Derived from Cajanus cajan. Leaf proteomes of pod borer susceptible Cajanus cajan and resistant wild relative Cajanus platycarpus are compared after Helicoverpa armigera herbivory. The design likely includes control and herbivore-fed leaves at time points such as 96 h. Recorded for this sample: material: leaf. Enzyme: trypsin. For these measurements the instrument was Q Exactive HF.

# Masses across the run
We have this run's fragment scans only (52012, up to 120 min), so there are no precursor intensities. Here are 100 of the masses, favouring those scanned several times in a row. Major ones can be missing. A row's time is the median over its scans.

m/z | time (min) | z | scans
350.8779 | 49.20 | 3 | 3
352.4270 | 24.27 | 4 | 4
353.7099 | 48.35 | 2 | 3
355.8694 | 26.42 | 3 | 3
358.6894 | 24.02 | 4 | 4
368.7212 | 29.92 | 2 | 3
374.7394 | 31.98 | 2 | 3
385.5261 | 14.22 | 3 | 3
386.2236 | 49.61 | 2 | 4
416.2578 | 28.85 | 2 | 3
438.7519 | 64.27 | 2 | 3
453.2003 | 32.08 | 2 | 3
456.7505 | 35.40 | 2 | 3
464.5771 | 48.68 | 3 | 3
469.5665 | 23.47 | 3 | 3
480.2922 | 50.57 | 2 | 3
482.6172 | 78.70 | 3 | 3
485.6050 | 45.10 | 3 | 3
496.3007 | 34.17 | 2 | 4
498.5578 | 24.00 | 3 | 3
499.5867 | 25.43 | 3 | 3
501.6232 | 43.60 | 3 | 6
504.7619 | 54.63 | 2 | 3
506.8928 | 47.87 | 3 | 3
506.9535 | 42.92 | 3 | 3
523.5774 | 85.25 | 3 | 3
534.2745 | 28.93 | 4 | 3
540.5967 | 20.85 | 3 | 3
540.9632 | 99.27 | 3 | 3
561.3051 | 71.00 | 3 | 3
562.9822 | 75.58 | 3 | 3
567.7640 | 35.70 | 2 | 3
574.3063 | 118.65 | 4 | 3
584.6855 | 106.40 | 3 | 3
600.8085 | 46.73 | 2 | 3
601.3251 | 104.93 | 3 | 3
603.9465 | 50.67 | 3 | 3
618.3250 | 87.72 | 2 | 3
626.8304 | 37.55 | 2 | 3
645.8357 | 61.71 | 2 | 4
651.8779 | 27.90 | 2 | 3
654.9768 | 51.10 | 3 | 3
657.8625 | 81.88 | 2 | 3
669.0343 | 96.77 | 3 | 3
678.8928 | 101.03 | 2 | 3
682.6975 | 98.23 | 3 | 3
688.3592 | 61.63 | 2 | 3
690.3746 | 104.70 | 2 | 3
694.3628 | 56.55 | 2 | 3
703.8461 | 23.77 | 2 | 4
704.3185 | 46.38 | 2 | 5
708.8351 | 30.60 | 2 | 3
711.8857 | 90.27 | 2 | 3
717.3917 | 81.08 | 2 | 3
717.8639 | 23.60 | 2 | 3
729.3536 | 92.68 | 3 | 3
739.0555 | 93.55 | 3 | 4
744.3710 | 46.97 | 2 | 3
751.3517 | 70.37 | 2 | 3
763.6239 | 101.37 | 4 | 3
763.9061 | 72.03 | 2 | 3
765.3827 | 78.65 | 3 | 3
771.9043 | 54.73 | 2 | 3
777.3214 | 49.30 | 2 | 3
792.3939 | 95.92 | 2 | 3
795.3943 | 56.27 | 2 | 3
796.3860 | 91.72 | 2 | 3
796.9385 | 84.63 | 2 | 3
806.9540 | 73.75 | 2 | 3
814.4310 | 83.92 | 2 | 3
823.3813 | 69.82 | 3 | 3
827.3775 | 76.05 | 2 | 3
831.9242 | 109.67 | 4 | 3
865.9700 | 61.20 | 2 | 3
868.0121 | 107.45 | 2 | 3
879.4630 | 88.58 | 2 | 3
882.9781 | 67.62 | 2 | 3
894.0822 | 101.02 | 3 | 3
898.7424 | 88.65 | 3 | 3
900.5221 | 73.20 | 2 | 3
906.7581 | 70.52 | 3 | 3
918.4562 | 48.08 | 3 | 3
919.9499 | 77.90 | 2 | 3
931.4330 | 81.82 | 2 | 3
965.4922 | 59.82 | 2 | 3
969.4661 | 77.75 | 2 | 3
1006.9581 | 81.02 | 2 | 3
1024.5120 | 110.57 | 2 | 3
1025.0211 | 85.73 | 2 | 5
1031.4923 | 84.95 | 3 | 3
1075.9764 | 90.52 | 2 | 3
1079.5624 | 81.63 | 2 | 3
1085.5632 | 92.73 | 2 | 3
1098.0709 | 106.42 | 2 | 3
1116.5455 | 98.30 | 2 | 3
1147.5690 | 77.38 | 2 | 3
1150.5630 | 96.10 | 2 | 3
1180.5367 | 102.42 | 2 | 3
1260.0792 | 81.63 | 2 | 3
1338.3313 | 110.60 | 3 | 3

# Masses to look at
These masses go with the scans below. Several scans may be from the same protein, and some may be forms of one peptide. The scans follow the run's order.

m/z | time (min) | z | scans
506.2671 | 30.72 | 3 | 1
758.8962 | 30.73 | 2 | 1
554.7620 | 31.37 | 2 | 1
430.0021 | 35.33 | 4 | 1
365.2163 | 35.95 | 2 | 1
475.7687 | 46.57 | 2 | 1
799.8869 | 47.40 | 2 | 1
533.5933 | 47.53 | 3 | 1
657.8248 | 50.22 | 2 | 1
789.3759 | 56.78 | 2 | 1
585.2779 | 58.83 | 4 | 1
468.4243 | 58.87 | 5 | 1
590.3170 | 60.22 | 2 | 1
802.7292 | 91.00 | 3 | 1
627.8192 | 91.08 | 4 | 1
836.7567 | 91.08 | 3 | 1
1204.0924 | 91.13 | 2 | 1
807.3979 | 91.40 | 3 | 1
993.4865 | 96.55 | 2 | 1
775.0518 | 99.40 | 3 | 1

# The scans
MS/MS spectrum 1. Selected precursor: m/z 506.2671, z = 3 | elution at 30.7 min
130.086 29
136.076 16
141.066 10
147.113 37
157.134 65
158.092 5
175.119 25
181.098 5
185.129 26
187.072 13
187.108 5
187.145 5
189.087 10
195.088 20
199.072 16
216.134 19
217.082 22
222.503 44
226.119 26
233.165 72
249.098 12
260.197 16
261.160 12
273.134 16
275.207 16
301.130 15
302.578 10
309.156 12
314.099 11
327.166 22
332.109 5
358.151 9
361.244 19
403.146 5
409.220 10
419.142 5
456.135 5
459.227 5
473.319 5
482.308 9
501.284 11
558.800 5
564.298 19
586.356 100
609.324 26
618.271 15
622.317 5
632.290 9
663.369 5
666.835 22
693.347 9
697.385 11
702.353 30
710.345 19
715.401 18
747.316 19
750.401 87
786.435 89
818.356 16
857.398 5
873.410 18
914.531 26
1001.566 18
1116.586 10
Putative peptide: LADTDSKAEPQTIK
Confidence: 99%
Alternative assignments: nothing close
From: Ras-related protein ARA-3 (KK1_027442, A0A151S7G2)
Assigned peaks:
| m/z | ion |
|---|---|
| 147.113 | y1 +K |
| 260.197 | y2 +I |
| 361.244 | y3 +T |
| 586.356 | y5 +PQ |
| 715.401 | y6 +E |
| 786.435 | y7 +A |
| 914.531 | y8 +K |
| 1001.566 | y9 +S |
| 501.284 | y9^2 |
| 1116.586 | y10 +D |
| 558.800 | y10^2 |
| 609.324 | y11^2 +T |
| 666.835 | y12^2 +D |
| 702.353 | y13^2 +A |
| 185.129 | b2 +LA |
| 130.086 | y1-NH3 |
| 697.385 | y6-H2O |
| 693.347 | y13-H2O^2 |
| 157.134 | a2 |
| 187.072 | int(AD) |
| 189.087 | int(DT-CO) |
| 199.072 | int(DT-H2O) |
| 216.134 | int(SK) |
| 217.082 | int(DT) |
| 226.119 | int(PQ) |
| 309.156 | int(PQT-H2O) |
| 314.099 | int(DTD-H2O) |
| 327.166 | int(PQT) |
| 332.109 | int(DTD) |
| 403.146 | int(ADTD) |
| 419.142 | int(DTDS) |

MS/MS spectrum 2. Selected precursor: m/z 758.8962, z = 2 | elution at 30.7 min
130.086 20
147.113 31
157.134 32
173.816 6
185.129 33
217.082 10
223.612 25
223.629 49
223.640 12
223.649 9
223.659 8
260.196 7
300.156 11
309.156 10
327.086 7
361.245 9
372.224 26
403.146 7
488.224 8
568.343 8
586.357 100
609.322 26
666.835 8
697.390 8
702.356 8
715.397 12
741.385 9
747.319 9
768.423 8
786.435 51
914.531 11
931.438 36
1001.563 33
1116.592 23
The same neutral mass as scan 1, in a different charge state and at about the same time. The peaks in common include scan 1's y6, y7, y8, y9, y10, y11^2, y12^2 and y13^2.
Putative peptide: LADTDSKAEPQTIK
Confidence: 99%
Alternative assignments: nothing close
From: Ras-related protein ARA-3 (KK1_027442, A0A151S7G2)
Assigned peaks:
| m/z | ion |
|---|---|
| 147.113 | y1 +K |
| 260.196 | y2 +I |
| 361.245 | y3 +T |
| 586.357 | y5 +PQ |
| 715.397 | y6 +E |
| 786.435 | y7 +A |
| 914.531 | y8 +K |
| 1001.563 | y9 +S |
| 1116.592 | y10 +D |
| 609.322 | y11^2 +T |
| 666.835 | y12^2 +D |
| 702.356 | y13^2 +A |
| 185.129 | b2 +LA |
| 300.156 | b3 +D |
| 931.438 | b9 |
| 130.086 | y1-NH3 |
| 568.343 | y5-H2O |
| 697.390 | y6-H2O |
| 768.423 | y7-H2O |
| 157.134 | a2 |
| 217.082 | int(DT) |
| 403.146 | int(ADTD) |

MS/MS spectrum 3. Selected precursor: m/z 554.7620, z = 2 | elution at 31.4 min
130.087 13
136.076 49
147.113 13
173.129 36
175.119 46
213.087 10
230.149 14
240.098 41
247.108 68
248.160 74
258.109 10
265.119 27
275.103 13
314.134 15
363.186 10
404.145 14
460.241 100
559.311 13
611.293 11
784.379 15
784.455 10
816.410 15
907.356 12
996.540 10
Putative peptide: EYEQVPDTK
Confidence: 99%
Alternative assignments: nothing close
From: Taxadien-5-alpha-ol O-acetyltransferase (KK1_032023, A0A151RV19)
Assigned peaks:
| m/z | ion |
|---|---|
| 147.113 | y1 +K |
| 248.160 | y2 +T |
| 363.186 | y3 +D |
| 460.241 | y4 +P |
| 559.311 | y5 +V |
| 816.410 | y7 +EQ |
| 130.087 | y1-NH3 |
| 230.149 | y2-H2O |
| 275.103 | b2-H2O |
| 404.145 | b3-H2O |
| 265.119 | a2 |
| 213.087 | int(PD) |
| 240.098 | int(EQ-H2O) |
| 258.109 | int(EQ) |
| 314.134 | int(PDT) |
| 136.076 | immonium Y |

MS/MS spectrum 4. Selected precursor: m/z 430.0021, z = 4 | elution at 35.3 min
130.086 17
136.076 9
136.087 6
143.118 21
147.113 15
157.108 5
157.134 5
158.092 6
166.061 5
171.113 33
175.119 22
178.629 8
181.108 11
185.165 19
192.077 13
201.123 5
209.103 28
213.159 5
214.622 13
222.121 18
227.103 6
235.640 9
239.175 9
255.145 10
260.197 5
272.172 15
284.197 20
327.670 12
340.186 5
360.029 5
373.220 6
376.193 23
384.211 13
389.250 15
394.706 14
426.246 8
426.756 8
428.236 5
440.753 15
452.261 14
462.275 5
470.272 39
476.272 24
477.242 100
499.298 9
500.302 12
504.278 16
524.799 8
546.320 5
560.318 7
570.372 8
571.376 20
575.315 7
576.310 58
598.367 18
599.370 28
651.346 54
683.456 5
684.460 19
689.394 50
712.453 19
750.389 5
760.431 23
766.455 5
Putative peptide: RRDPELIAPAKPTPR
Confidence: 99%
Alternative assignments: nothing close
From: Taxadien-5-alpha-ol O-acetyltransferase (KK1_032023, A0A151RV19)
Assigned peaks:
| m/z | ion |
|---|---|
| 175.119 | y1 +R |
| 272.172 | y2 +P |
| 373.220 | y3 +T |
| 470.272 | y4 +P |
| 235.640 | y4^2 |
| 598.367 | y5 +K |
| 766.455 | y7 +PA |
| 157.108 | b2^2 +RR |
| 428.236 | b3 +D |
| 214.622 | b3^2 |
| 327.670 | b5^2 +PE |
| 384.211 | b6^2 +L |
| 440.753 | b7^2 +I |
| 476.272 | b8^2 +A |
| 524.799 | b9^2 +P |
| 560.318 | b10^2 +A |
| 158.092 | y1-NH3 |
| 255.145 | y2-NH3 |
| 452.261 | y4-H2O |
| 750.389 | b6-NH3 |
| 340.186 | int(PEL) |

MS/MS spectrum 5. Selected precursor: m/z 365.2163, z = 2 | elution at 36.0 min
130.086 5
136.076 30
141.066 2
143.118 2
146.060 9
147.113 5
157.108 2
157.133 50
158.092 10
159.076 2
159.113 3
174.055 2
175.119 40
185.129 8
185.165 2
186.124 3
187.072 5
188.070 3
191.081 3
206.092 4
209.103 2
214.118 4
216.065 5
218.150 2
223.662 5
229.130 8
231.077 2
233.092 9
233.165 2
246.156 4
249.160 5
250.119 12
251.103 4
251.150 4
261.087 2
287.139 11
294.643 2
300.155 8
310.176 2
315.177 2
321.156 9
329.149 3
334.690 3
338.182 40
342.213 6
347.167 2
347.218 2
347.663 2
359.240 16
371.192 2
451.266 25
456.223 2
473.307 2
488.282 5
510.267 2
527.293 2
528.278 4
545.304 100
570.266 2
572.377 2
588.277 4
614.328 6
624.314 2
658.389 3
Putative peptide: AIGELAR
Confidence: 50%
Alternative assignments: ALGEIAR (prob. 50%)
The sequence fits with Ile and with Leu.
From: Taxadien-5-alpha-ol O-acetyltransferase (KK1_032023, A0A151RV19)
Assigned peaks (first sequence):
| m/z | ion |
|---|---|
| 175.119 | y1 +R |
| 246.156 | y2 +A |
| 359.240 | y3 +L |
| 488.282 | y4 +E |
| 545.304 | y5 +G |
| 658.389 | y6 +I |
| 185.129 | b2 +AI |
| 371.192 | b4 +GE |
| 157.108 | y1-H2O |
| 158.092 | y1-NH3 |
| 229.130 | y2-NH3 |
| 342.213 | y3-NH3 |
| 527.293 | y5-H2O |
| 528.278 | y5-NH3 |
| 157.133 | a2 |
| 159.076 | int(GE-CO) |
| 187.072 | int(GE) |
| 300.155 | int(IGE) |

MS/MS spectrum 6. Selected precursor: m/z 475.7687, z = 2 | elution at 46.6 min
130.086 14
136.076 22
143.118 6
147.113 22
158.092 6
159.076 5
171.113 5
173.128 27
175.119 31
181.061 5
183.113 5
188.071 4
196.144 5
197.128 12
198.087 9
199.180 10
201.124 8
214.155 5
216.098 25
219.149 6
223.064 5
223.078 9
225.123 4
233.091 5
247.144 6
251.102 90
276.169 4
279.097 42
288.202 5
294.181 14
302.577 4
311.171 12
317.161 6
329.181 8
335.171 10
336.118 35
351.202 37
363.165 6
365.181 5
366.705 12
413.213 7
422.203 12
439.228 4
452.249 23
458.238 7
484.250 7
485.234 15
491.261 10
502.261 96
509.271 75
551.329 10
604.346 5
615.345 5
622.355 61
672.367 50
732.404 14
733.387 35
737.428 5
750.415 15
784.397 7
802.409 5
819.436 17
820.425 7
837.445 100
Putative peptide: ISQLGTGFK
Confidence: 99%
Alternative assignments: nothing close
From: Protein usf (KK1_034955, A0A151RM14)
Assigned peaks:
| m/z | ion |
|---|---|
| 147.113 | y1 +K |
| 294.181 | y2 +F |
| 351.202 | y3 +G |
| 452.249 | y4 +T |
| 509.271 | y5 +G |
| 622.355 | y6 +L |
| 750.415 | y7 +Q |
| 837.445 | y8 +S |
| 201.124 | b2 +IS |
| 329.181 | b3 +Q |
| 130.086 | y1-NH3 |
| 276.169 | y2-H2O |
| 491.261 | y5-H2O |
| 604.346 | y6-H2O |
| 732.404 | y7-H2O |
| 733.387 | y7-NH3 |
| 366.705 | y7-H2O^2 |
| 819.436 | y8-H2O |
| 820.425 | y8-NH3 |
| 183.113 | b2-H2O |
| 311.171 | b3-H2O |
| 173.128 | a2 |
| 143.118 | int(LG-CO) |
| 159.076 | int(GT) |
| 171.113 | int(LG) |
| 198.087 | int(SQ-H2O) |
| 216.098 | int(SQ) |
| 363.165 | int(GTGF) |

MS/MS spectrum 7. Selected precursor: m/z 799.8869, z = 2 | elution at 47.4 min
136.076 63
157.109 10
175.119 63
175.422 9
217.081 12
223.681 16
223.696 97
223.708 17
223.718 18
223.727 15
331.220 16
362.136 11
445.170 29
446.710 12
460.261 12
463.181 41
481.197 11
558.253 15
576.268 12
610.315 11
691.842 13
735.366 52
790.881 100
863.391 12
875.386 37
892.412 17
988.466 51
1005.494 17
Putative peptide: ESYTILSSEEERR
Confidence: 99%
Alternative assignments: nothing close
From: NAD(P)H-quinone oxidoreductase subunit U, chloroplastic (KK1_032821, A0A151RST6)
Assigned peaks:
| m/z | ion |
|---|---|
| 175.119 | y1 +R |
| 331.220 | y2 +R |
| 460.261 | y3 +E |
| 892.412 | y7 |
| 446.710 | y7^2 |
| 1005.494 | y8 +L |
| 610.315 | y10^2 +TI |
| 691.842 | y11^2 +Y |
| 735.366 | y12^2 +S |
| 217.081 | b2 +ES |
| 481.197 | b4 +YT |
| 157.109 | y1-H2O |
| 875.386 | y7-NH3 |
| 988.466 | y8-NH3 |
| 362.136 | b3-H2O |
| 463.181 | b4-H2O |
| 576.268 | b5-H2O |
| 790.881 | precursor-H2O^2 |
| 136.076 | immonium Y |

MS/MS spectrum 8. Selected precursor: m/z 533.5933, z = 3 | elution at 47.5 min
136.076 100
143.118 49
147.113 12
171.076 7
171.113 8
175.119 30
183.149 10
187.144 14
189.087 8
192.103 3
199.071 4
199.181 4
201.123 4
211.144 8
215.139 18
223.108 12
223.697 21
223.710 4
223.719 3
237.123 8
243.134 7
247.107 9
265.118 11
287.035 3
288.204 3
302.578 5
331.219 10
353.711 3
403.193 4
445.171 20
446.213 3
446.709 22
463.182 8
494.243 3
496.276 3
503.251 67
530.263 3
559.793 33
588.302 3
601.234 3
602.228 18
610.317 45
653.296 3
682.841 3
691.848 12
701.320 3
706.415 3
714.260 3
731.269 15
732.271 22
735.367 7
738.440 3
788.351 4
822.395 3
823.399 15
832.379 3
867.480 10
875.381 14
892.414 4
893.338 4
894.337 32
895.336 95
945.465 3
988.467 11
Same neutral mass as scan 7, at another charge and at about the same time. The peaks in common include that scan's y1, y2, y7, y7^2, y10^2, y11^2 and y12^2.
Putative peptide: ESYTILSSEEERR
Confidence: 99%
Alternative assignments: nothing close
From: NAD(P)H-quinone oxidoreductase subunit U, chloroplastic (KK1_032821, A0A151RST6)
Assigned peaks:
| m/z | ion |
|---|---|
| 175.119 | y1 +R |
| 331.219 | y2 +R |
| 403.193 | y6^2 |
| 892.414 | y7 +S |
| 446.709 | y7^2 |
| 503.251 | y8^2 +L |
| 559.793 | y9^2 +I |
| 610.317 | y10^2 +T |
| 691.848 | y11^2 +Y |
| 735.367 | y12^2 +S |
| 701.320 | y5-NH3 |
| 788.351 | y6-NH3 |
| 875.381 | y7-NH3 |
| 988.467 | y8-NH3 |
| 494.243 | y8-H2O^2 |
| 682.841 | y11-H2O^2 |
| 199.071 | b2-H2O |
| 463.182 | b4-H2O |
| 189.087 | a2 |
| 187.144 | int(TI-CO) |
| 201.123 | int(LS) |
| 215.139 | int(TI) |
| 237.123 | int(YT-CO) |
| 247.107 | int(YT-H2O) |
| 265.118 | int(YT) |
| 136.076 | immonium Y |

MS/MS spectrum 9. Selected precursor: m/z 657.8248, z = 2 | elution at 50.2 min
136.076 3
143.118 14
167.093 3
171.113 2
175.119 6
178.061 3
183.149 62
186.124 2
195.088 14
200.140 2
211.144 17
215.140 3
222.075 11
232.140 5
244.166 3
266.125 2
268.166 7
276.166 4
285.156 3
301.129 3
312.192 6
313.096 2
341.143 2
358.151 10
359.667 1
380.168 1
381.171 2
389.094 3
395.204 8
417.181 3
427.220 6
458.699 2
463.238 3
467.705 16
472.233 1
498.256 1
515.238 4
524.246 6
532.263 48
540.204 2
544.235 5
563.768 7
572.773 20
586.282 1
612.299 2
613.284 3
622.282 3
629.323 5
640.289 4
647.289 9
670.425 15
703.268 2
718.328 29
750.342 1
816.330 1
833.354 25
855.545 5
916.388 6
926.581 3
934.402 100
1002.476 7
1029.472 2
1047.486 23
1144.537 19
Putative peptide: GLPITDADHYGR
Confidence: 99%
Alternative assignments: nothing close
From: NAD(P)H-quinone oxidoreductase subunit U, chloroplastic (KK1_032821, A0A151RST6)
Assigned peaks:
| m/z | ion |
|---|---|
| 175.119 | y1 +R |
| 232.140 | y2 +G |
| 395.204 | y3 +Y |
| 532.263 | y4 +H |
| 647.289 | y5 +D |
| 718.328 | y6 +A |
| 359.667 | y6^2 |
| 833.354 | y7 +D |
| 417.181 | y7^2 |
| 934.402 | y8 +T |
| 467.705 | y8^2 |
| 1047.486 | y9 +I |
| 524.246 | y9^2 |
| 1144.537 | y10 +P |
| 572.773 | y10^2 |
| 171.113 | b2 +GL |
| 268.166 | b3 +P |
| 515.238 | y4-NH3 |
| 816.330 | y7-NH3 |
| 916.388 | y8-H2O |
| 458.699 | y8-H2O^2 |
| 1029.472 | y9-H2O |
| 563.768 | y10-H2O^2 |
| 143.118 | a2 |
| 183.149 | int(LP-CO) |
| 211.144 | int(LP) |
| 215.140 | int(IT) |
| 301.129 | int(HY) |
| 312.192 | int(PIT) |
| 358.151 | int(HYG) |
| 427.220 | int(PITD) |
| 498.256 | int(PITDA) |
| 613.284 | int(PITDAD) |
| 136.076 | immonium Y |

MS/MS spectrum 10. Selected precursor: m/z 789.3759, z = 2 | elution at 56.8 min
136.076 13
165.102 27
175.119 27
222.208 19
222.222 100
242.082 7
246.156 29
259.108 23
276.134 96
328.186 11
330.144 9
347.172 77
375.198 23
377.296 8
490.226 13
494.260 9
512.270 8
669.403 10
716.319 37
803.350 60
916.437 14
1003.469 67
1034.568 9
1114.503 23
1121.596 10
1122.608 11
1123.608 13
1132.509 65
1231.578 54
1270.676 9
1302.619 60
Putative peptide: FQAVESISPEDEAR
Confidence: 99%
Alternative assignments: nothing close
From: Calmodulin-binding transcription activator 6 (KK1_031089, A0A151RXL8)
Assigned peaks:
| m/z | ion |
|---|---|
| 175.119 | y1 +R |
| 246.156 | y2 +A |
| 375.198 | y3 +E |
| 490.226 | y4 +D |
| 716.319 | y6 +PE |
| 803.350 | y7 +S |
| 916.437 | y8 +I |
| 1003.469 | y9 +S |
| 1132.509 | y10 +E |
| 1231.578 | y11 +V |
| 1302.619 | y12 +A |
| 276.134 | b2 +FQ |
| 347.172 | b3 +A |
| 1114.503 | y10-H2O |
| 259.108 | b2-NH3 |
| 330.144 | b3-NH3 |

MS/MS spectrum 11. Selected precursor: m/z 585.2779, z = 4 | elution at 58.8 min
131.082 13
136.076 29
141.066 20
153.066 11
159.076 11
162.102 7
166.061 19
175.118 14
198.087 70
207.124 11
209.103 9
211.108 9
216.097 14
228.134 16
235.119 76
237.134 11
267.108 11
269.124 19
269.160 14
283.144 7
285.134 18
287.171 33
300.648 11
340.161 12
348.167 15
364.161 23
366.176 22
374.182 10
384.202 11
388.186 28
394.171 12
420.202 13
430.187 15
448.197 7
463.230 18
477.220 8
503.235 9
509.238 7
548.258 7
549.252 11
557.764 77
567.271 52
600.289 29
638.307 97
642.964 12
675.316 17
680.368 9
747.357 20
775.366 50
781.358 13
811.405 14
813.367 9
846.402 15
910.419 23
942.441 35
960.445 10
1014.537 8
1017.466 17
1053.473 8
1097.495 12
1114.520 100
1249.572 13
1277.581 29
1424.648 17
Putative peptide: ASGVPHEVHFYPGNAHAFMNR
Confidence: 99%
Alternative assignments: nothing close
From: Protein usf (KK1_034955, A0A151RM14)
Assigned peaks:
| m/z | ion |
|---|---|
| 175.118 | y1 +R |
| 420.202 | y3 +MN |
| 567.271 | y4 +F |
| 638.307 | y5 +A |
| 775.366 | y6 +H |
| 388.186 | y6^2 |
| 846.402 | y7 +A |
| 960.445 | y8 +N |
| 1017.466 | y9 +G |
| 509.238 | y9^2 |
| 1114.520 | y10 +P |
| 557.764 | y10^2 |
| 1277.581 | y11 +Y |
| 1424.648 | y12 +F |
| 781.358 | y13^2 +H |
| 642.964 | y16^3 +HEV |
| 675.316 | y17^3 +P |
| 159.076 | b2 +AS |
| 216.097 | b3 +G |
| 1097.495 | y10-NH3 |
| 549.252 | y10-NH3^2 |
| 141.066 | b2-H2O |
| 198.087 | b3-H2O |
| 131.082 | a2 |
| 207.124 | int(PH-CO) |
| 209.103 | int(AH) |
| 235.119 | int(PH) |
| 237.134 | int(VH) |
| 267.108 | int(HE) |
| 269.124 | int(PGN) |
| 285.134 | int(HF) |
| 340.161 | int(PGNA) |
| 348.167 | int(HEV-H2O) |
| 364.161 | int(PHE) |
| 366.176 | int(HEV) |
| 384.202 | int(VHF) |
| 448.197 | int(HFY) |
| 463.230 | int(VPHE) |
| 477.220 | int(PGNAH) |
| 503.235 | int(HEVH) |
| 548.258 | int(PGNAHA) |
| 600.289 | int(PHEVH) |
| 747.357 | int(PHEVHF) |
| 136.076 | immonium Y |

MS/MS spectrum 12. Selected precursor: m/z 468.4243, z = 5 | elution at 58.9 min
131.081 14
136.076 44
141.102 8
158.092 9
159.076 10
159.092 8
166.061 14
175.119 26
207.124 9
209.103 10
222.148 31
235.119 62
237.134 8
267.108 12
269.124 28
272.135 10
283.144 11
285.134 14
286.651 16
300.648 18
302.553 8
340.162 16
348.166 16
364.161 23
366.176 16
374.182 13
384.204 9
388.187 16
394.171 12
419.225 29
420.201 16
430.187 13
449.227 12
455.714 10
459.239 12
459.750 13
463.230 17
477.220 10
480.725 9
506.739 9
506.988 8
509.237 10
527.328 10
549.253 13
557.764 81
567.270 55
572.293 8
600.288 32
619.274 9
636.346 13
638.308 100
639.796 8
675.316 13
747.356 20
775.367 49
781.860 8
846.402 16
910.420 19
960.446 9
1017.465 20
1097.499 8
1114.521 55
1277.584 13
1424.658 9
The same neutral mass as scan 11, at another charge and at about the same time. Shared peaks include scan 11's y8, y9, y9^2, y10, y10^2, y11, y12 and y17^3.
Putative peptide: ASGVPHEVHFYPGNAHAFMNR
Confidence: 99%
Alternative assignments: nothing close
From: Protein usf (KK1_034955, A0A151RM14)
Assigned peaks:
| m/z | ion |
|---|---|
| 175.119 | y1 +R |
| 420.201 | y3 +MN |
| 567.270 | y4 +F |
| 638.308 | y5 +A |
| 775.367 | y6 +H |
| 388.187 | y6^2 |
| 846.402 | y7 +A |
| 960.446 | y8 +N |
| 480.725 | y8^2 |
| 1017.465 | y9 +G |
| 509.237 | y9^2 |
| 1114.521 | y10 +P |
| 557.764 | y10^2 |
| 1277.584 | y11 +Y |
| 1424.658 | y12 +F |
| 675.316 | y17^3 |
| 159.076 | b2 +AS |
| 158.092 | y1-NH3 |
| 272.135 | y2-NH3 |
| 1097.499 | y10-NH3 |
| 549.253 | y10-NH3^2 |
| 131.081 | a2 |
| 207.124 | int(PH-CO) |
| 209.103 | int(AH) |
| 235.119 | int(PH) |
| 237.134 | int(VH) |
| 267.108 | int(HE) |
| 269.124 | int(PGN) |
| 285.134 | int(HF) |
| 340.162 | int(PGNA) |
| 348.166 | int(HEV-H2O) |
| 364.161 | int(PHE) |
| 366.176 | int(HEV) |
| 384.204 | int(VHF) |
| 463.230 | int(VPHE) |
| 477.220 | int(PGNAH) |
| 600.288 | int(PHEVH) |
| 747.356 | int(PHEVHF) |
| 136.076 | immonium Y |

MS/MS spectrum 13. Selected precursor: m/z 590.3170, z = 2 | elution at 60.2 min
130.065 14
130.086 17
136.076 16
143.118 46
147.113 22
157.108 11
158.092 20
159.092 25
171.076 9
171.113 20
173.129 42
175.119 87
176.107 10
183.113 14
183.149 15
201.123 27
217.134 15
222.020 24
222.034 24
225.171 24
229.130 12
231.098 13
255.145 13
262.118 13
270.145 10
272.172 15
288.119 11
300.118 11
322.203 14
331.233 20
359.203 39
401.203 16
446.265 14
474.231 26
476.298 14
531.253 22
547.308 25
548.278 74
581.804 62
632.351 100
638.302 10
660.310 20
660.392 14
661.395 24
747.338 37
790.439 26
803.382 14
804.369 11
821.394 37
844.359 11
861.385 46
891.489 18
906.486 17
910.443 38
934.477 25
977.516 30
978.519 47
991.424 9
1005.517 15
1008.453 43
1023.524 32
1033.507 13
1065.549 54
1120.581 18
Putative peptide: RIYDWSLAR
Confidence: 99%
Alternative assignments: nothing close
From: NAD(P)H-quinone oxidoreductase subunit U, chloroplastic (KK1_032821, A0A151RST6)
Assigned peaks:
| m/z | ion |
|---|---|
| 175.119 | y1 +R |
| 632.351 | y5 |
| 910.443 | y7 +YD |
| 1023.524 | y8 +I |
| 548.278 | b4 |
| 821.394 | b6 +WS |
| 934.477 | b7 +L |
| 1005.517 | b8 +A |
| 157.108 | y1-H2O |
| 158.092 | y1-NH3 |
| 229.130 | y2-NH3 |
| 531.253 | b4-NH3 |
| 803.382 | b6-H2O |
| 804.369 | b6-NH3 |
| 906.486 | a7 |
| 977.516 | a8 |
| 581.804 | precursor-NH3^2 |
| 136.076 | immonium Y |
| 159.092 | immonium W |
Probable co-eluting peptide: AVFNSWDSPR (2+), giving b2 171.113, y2 272.172, y3 359.203, y4 474.231, y5 660.310, y6 747.338, y7 861.385, y8 1008.453

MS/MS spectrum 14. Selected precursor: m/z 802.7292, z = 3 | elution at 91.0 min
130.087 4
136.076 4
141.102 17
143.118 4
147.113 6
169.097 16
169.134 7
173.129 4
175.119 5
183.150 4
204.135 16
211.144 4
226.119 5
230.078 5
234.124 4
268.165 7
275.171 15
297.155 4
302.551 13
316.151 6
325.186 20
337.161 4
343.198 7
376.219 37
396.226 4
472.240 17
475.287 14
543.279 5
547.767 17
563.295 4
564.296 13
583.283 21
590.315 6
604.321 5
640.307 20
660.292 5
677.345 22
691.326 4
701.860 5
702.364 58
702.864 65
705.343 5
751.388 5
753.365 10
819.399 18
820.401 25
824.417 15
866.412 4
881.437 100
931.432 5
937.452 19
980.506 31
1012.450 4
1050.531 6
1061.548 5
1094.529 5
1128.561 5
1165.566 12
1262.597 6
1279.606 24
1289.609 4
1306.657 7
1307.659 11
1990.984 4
Putative peptide: APVQAHFGELDNFVGFSDVTAGK
Confidence: 99%
Alternative assignments: nothing close
From: Protein usf (KK1_034955, A0A151RM14)
Assigned peaks:
| m/z | ion |
|---|---|
| 147.113 | y1 +K |
| 204.135 | y2 +G |
| 275.171 | y3 +A |
| 376.219 | y4 +T |
| 475.287 | y5 +V |
| 590.315 | y6 +D |
| 677.345 | y7 +S |
| 824.417 | y8 +F |
| 881.437 | y9 +G |
| 980.506 | y10 +V |
| 564.296 | y11^2 +F |
| 169.097 | b2 +AP |
| 268.165 | b3 +V |
| 396.226 | b4 +Q |
| 604.321 | b6 +AH |
| 751.388 | b7 +F |
| 937.452 | b9 +GE |
| 1050.531 | b10 +L |
| 1165.566 | b11 +D |
| 583.283 | b11^2 |
| 1279.606 | b12 +N |
| 640.307 | b12^2 |
| 130.087 | y1-NH3 |
| 819.399 | y16-H2O^2 |
| 141.102 | a2 |
| 230.078 | int(DN) |
| 316.151 | int(DVT) |
| 325.186 | int(PVQ) |
| 337.161 | int(QAH) |

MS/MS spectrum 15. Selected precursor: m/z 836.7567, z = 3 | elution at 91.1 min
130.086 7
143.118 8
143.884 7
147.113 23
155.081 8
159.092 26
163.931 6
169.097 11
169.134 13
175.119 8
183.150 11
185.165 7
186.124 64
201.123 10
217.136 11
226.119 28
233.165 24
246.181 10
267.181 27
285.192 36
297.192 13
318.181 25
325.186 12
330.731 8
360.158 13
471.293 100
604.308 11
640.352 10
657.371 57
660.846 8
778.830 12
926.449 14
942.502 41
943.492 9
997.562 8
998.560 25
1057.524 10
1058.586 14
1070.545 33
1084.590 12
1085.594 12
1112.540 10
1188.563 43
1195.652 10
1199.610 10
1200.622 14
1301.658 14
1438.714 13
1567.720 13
Putative peptide: GKVGLDTAEAQHLMDGLDWPGAVK
Confidence: 90%
Alternative assignments: nothing close
From: Protein usf (KK1_034955, A0A151RM14)
Assigned peaks:
| m/z | ion |
|---|---|
| 147.113 | y1 +K |
| 246.181 | y2 +V |
| 471.293 | y5 +PGA |
| 657.371 | y6 +W |
| 1057.524 | y10 |
| 1188.563 | y11 +M |
| 1301.658 | y12 +L |
| 1438.714 | y13 +H |
| 1112.540 | y21^2 |
| 186.124 | b2 +GK |
| 285.192 | b3 +V |
| 1070.545 | b11 |
| 604.308 | b12^2 +H |
| 660.846 | b13^2 +L |
| 926.449 | b18^2 |
| 130.086 | y1-NH3 |
| 169.097 | b2-NH3 |
| 267.181 | b3-H2O |
| 325.186 | b4-NH3 |
| 155.081 | int(PG) |
| 226.119 | int(PGA) |
| 360.158 | int(LMD) |
| 159.092 | immonium W |

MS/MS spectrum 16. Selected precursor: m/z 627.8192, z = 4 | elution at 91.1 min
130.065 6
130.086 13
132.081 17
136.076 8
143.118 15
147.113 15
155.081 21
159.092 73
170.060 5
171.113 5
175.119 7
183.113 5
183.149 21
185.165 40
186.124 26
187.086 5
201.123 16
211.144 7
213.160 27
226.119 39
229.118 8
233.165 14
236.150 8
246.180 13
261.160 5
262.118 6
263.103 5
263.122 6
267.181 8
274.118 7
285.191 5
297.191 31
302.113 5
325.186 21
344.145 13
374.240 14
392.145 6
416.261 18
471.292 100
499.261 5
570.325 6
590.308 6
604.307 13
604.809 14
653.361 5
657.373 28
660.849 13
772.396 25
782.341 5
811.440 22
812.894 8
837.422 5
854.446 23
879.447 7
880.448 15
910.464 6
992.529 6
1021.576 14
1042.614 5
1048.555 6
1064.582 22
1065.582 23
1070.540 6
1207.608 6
The same neutral mass as scan 15, in a different charge state and at about the same time. The peaks in common include that scan's b3, b11, b12^2, b13^2, y1, y2, y5 and y6.
Putative peptide: GKVGLDTAEAQHLMDGLDWPGAVK
Confidence: 99%
Alternative assignments: nothing close
From: Protein usf (KK1_034955, A0A151RM14)
Assigned peaks:
| m/z | ion |
|---|---|
| 147.113 | y1 +K |
| 246.180 | y2 +V |
| 374.240 | y4 +GA |
| 471.292 | y5 +P |
| 236.150 | y5^2 |
| 657.373 | y6 +W |
| 772.396 | y7 +D |
| 186.124 | b2 +GK |
| 285.191 | b3 +V |
| 570.325 | b6 +GLD |
| 1070.540 | b11 |
| 1207.608 | b12 +H |
| 604.307 | b12^2 |
| 660.849 | b13^2 +L |
| 130.086 | y1-NH3 |
| 267.181 | b3-H2O |
| 325.186 | b4-NH3 |
| 653.361 | b7-H2O |
| 143.118 | int(GL-CO) |
| 155.081 | int(PG) |
| 171.113 | int(GL) |
| 201.123 | int(LD-CO) |
| 226.119 | int(PGA) |
| 229.118 | int(LD) |
| 274.118 | int(DW-CO) |
| 302.113 | int(DW) |
| 159.092 | immonium W |
| 604.809 | b12^2 13C |

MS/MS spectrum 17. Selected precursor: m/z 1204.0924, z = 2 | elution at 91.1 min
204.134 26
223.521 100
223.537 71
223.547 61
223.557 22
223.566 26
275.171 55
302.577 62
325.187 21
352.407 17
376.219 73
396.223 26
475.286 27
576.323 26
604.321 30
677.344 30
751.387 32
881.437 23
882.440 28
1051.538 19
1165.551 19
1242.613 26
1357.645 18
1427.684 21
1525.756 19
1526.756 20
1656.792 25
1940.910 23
Putative peptide: APVQAHFGELDNFVGFSDVTAGK as its M+1 isotope
Confidence: 80%
Alternative assignments: APVQAHFGELDN[+0.9840]FVGFSDVTAGK (prob. 10%)
The 1 Da shift has two readings: isotope or deamidation.
From: Protein usf (KK1_034955, A0A151RM14)
Assigned peaks (first sequence):
| m/z | ion |
|---|---|
| 204.134 | y2 +GK |
| 275.171 | y3 +A |
| 376.219 | y4 +T |
| 475.286 | y5 +V |
| 677.344 | y7 +SD |
| 881.437 | y9 +GF |
| 396.223 | b4 |
| 604.321 | b6 +AH |
| 751.387 | b7 +F |
| 1165.551 | b11 |
| 1525.756 | b14 +NFV |
| 576.323 | a6 |
| 325.187 | int(PVQ) |
| 882.440 | y9 13C |
| 1526.756 | b14 13C |

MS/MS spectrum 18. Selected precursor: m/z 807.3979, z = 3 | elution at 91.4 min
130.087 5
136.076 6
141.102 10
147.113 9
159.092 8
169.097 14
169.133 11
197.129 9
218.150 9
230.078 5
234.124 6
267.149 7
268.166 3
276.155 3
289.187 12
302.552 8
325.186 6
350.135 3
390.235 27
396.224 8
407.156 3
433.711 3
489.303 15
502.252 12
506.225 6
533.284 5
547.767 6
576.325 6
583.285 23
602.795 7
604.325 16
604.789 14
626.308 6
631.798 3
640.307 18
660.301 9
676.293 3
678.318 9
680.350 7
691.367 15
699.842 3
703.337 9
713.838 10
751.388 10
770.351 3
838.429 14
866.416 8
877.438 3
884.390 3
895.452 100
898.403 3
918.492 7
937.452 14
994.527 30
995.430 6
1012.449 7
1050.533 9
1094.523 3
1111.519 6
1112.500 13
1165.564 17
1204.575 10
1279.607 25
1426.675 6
Putative peptide: unidentified

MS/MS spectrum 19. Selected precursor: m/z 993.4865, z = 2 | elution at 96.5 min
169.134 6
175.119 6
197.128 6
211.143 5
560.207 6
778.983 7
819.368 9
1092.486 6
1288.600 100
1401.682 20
Putative peptide: GEEGLVIPVC[+57.0215]LPSEAMER
Confidence: 90%
Alternative assignments: nothing close
From: Taxadien-5-alpha-ol O-acetyltransferase (KK1_032023, A0A151RV19)
Assigned peaks:
| m/z | ion |
|---|---|
| 175.119 | y1 +R |
| 819.368 | y7 |
| 1092.486 | y9 +C[+57.0215]L |
| 1288.600 | y11 +PV |
| 1401.682 | y12 +I |
| 169.134 | int(PV-CO) |
| 197.128 | int(PV) |
| 211.143 | int(IP) |

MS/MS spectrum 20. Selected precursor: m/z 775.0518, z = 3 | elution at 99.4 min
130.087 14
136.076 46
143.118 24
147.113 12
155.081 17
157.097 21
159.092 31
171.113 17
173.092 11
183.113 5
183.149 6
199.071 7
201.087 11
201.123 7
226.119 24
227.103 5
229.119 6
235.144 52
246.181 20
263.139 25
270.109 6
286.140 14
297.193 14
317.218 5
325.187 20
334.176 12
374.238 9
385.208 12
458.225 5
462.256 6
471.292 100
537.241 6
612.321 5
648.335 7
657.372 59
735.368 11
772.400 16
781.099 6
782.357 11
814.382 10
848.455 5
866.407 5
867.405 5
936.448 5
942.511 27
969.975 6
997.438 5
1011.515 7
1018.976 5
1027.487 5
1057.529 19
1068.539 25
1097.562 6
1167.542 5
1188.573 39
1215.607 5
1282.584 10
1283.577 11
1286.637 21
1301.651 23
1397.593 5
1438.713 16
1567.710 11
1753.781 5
Compared with scan 16, the neutral mass is about 185.11 Da lighter. Recurring here: scan 16's y1, y2, y4, y5, y6 and y7. Shifted by that mass: that scan's b6 to 385.208 (b4 here).
Putative peptide: VGLDTAEAQHLMDGLDWPGAVK
Confidence: 99%
Alternative assignments: nothing close
From: Protein usf (KK1_034955, A0A151RM14)
Assigned peaks:
| m/z | ion |
|---|---|
| 147.113 | y1 +K |
| 246.181 | y2 +V |
| 317.218 | y3 +A |
| 374.238 | y4 +G |
| 471.292 | y5 +P |
| 657.372 | y6 +W |
| 772.400 | y7 +D |
| 942.511 | y9 +GL |
| 1057.529 | y10 +D |
| 1188.573 | y11 +M |
| 1301.651 | y12 +L |
| 1438.713 | y13 +H |
| 969.975 | y18^2 |
| 1027.487 | y19^2 +D |
| 157.097 | b2 +VG |
| 385.208 | b4 +LD |
| 130.087 | y1-NH3 |
| 1018.976 | y19-NH3^2 |
| 143.118 | int(GL-CO) |
| 155.081 | int(PG) |
| 171.113 | int(GL) |
| 173.092 | int(TA) |
| 201.087 | int(AE) |
| 201.123 | int(LD-CO) |
| 226.119 | int(PGA) |
| 229.119 | int(LD) |
| 286.140 | int(GLD) |
| 325.187 | int(PGAV) |
| 159.092 | immonium W |

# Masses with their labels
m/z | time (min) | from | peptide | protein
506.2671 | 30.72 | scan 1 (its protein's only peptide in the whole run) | LADTDSKAEPQTIK | Ras-related protein ARA-3 (A0A151S7G2) (rests on one peptide)
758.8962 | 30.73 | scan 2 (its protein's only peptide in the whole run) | LADTDSKAEPQTIK | Ras-related protein ARA-3 (A0A151S7G2) (rests on one peptide)
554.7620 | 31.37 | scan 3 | EYEQVPDTK | Taxadien-5-alpha-ol O-acetyltransferase (A0A151RV19)
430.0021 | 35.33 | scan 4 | RRDPELIAPAKPTPR | Taxadien-5-alpha-ol O-acetyltransferase (A0A151RV19)
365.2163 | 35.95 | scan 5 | AIGELAR (I or L uncertain) | Taxadien-5-alpha-ol O-acetyltransferase (A0A151RV19)
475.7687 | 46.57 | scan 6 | ISQLGTGFK | Protein usf (A0A151RM14)
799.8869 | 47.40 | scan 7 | ESYTILSSEEERR | NAD(P)H-quinone oxidoreductase subunit U, chloroplastic (A0A151RST6)
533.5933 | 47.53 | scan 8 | ESYTILSSEEERR | NAD(P)H-quinone oxidoreductase subunit U, chloroplastic (A0A151RST6)
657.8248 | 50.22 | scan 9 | GLPITDADHYGR | NAD(P)H-quinone oxidoreductase subunit U, chloroplastic (A0A151RST6)
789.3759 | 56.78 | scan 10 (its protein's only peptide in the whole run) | FQAVESISPEDEAR | Calmodulin-binding transcription activator 6 (A0A151RXL8) (rests on one peptide)
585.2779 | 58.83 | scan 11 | ASGVPHEVHFYPGNAHAFMNR | Protein usf (A0A151RM14)
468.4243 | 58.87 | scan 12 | ASGVPHEVHFYPGNAHAFMNR | Protein usf (A0A151RM14)
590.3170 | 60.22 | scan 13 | RIYDWSLAR | NAD(P)H-quinone oxidoreductase subunit U, chloroplastic (A0A151RST6)
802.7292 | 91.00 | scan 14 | APVQAHFGELDNFVGFSDVTAGK | Protein usf (A0A151RM14)
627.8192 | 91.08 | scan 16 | GKVGLDTAEAQHLMDGLDWPGAVK | Protein usf (A0A151RM14)
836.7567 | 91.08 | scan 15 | GKVGLDTAEAQHLMDGLDWPGAVK | Protein usf (A0A151RM14)
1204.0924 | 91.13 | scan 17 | APVQAHFGELDNFVGFSDVTAGK as its M+1 isotope (uncertain) | Protein usf (A0A151RM14)
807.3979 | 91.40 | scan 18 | no label | -
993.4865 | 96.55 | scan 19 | GEEGLVIPVC[+57.0215]LPSEAMER | Taxadien-5-alpha-ol O-acetyltransferase (A0A151RV19)
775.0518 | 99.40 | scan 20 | VGLDTAEAQHLMDGLDWPGAVK | Protein usf (A0A151RM14)

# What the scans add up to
- Scans 3, 4, 5 and 19: 4 peptides of Taxadien-5-alpha-ol O-acetyltransferase (KK1_032023, A0A151RV19). These scans cover residues 11-25, 177-183, 213-221 and 412-429 of its 458 residues.
- Scans 6, 11, 12, 14, 15, 16, 17 and 20: 5 peptides of Protein usf (KK1_034955, A0A151RM14). These scans cover residues 55-63, 72-95, 156-178 and 186-206 of its 244 residues.
- Scans 7, 8, 9 and 13: 3 peptides of NAD(P)H-quinone oxidoreductase subunit U, chloroplastic (KK1_032821, A0A151RST6). These scans cover residues 82-93 and 135-155 of its 214 residues.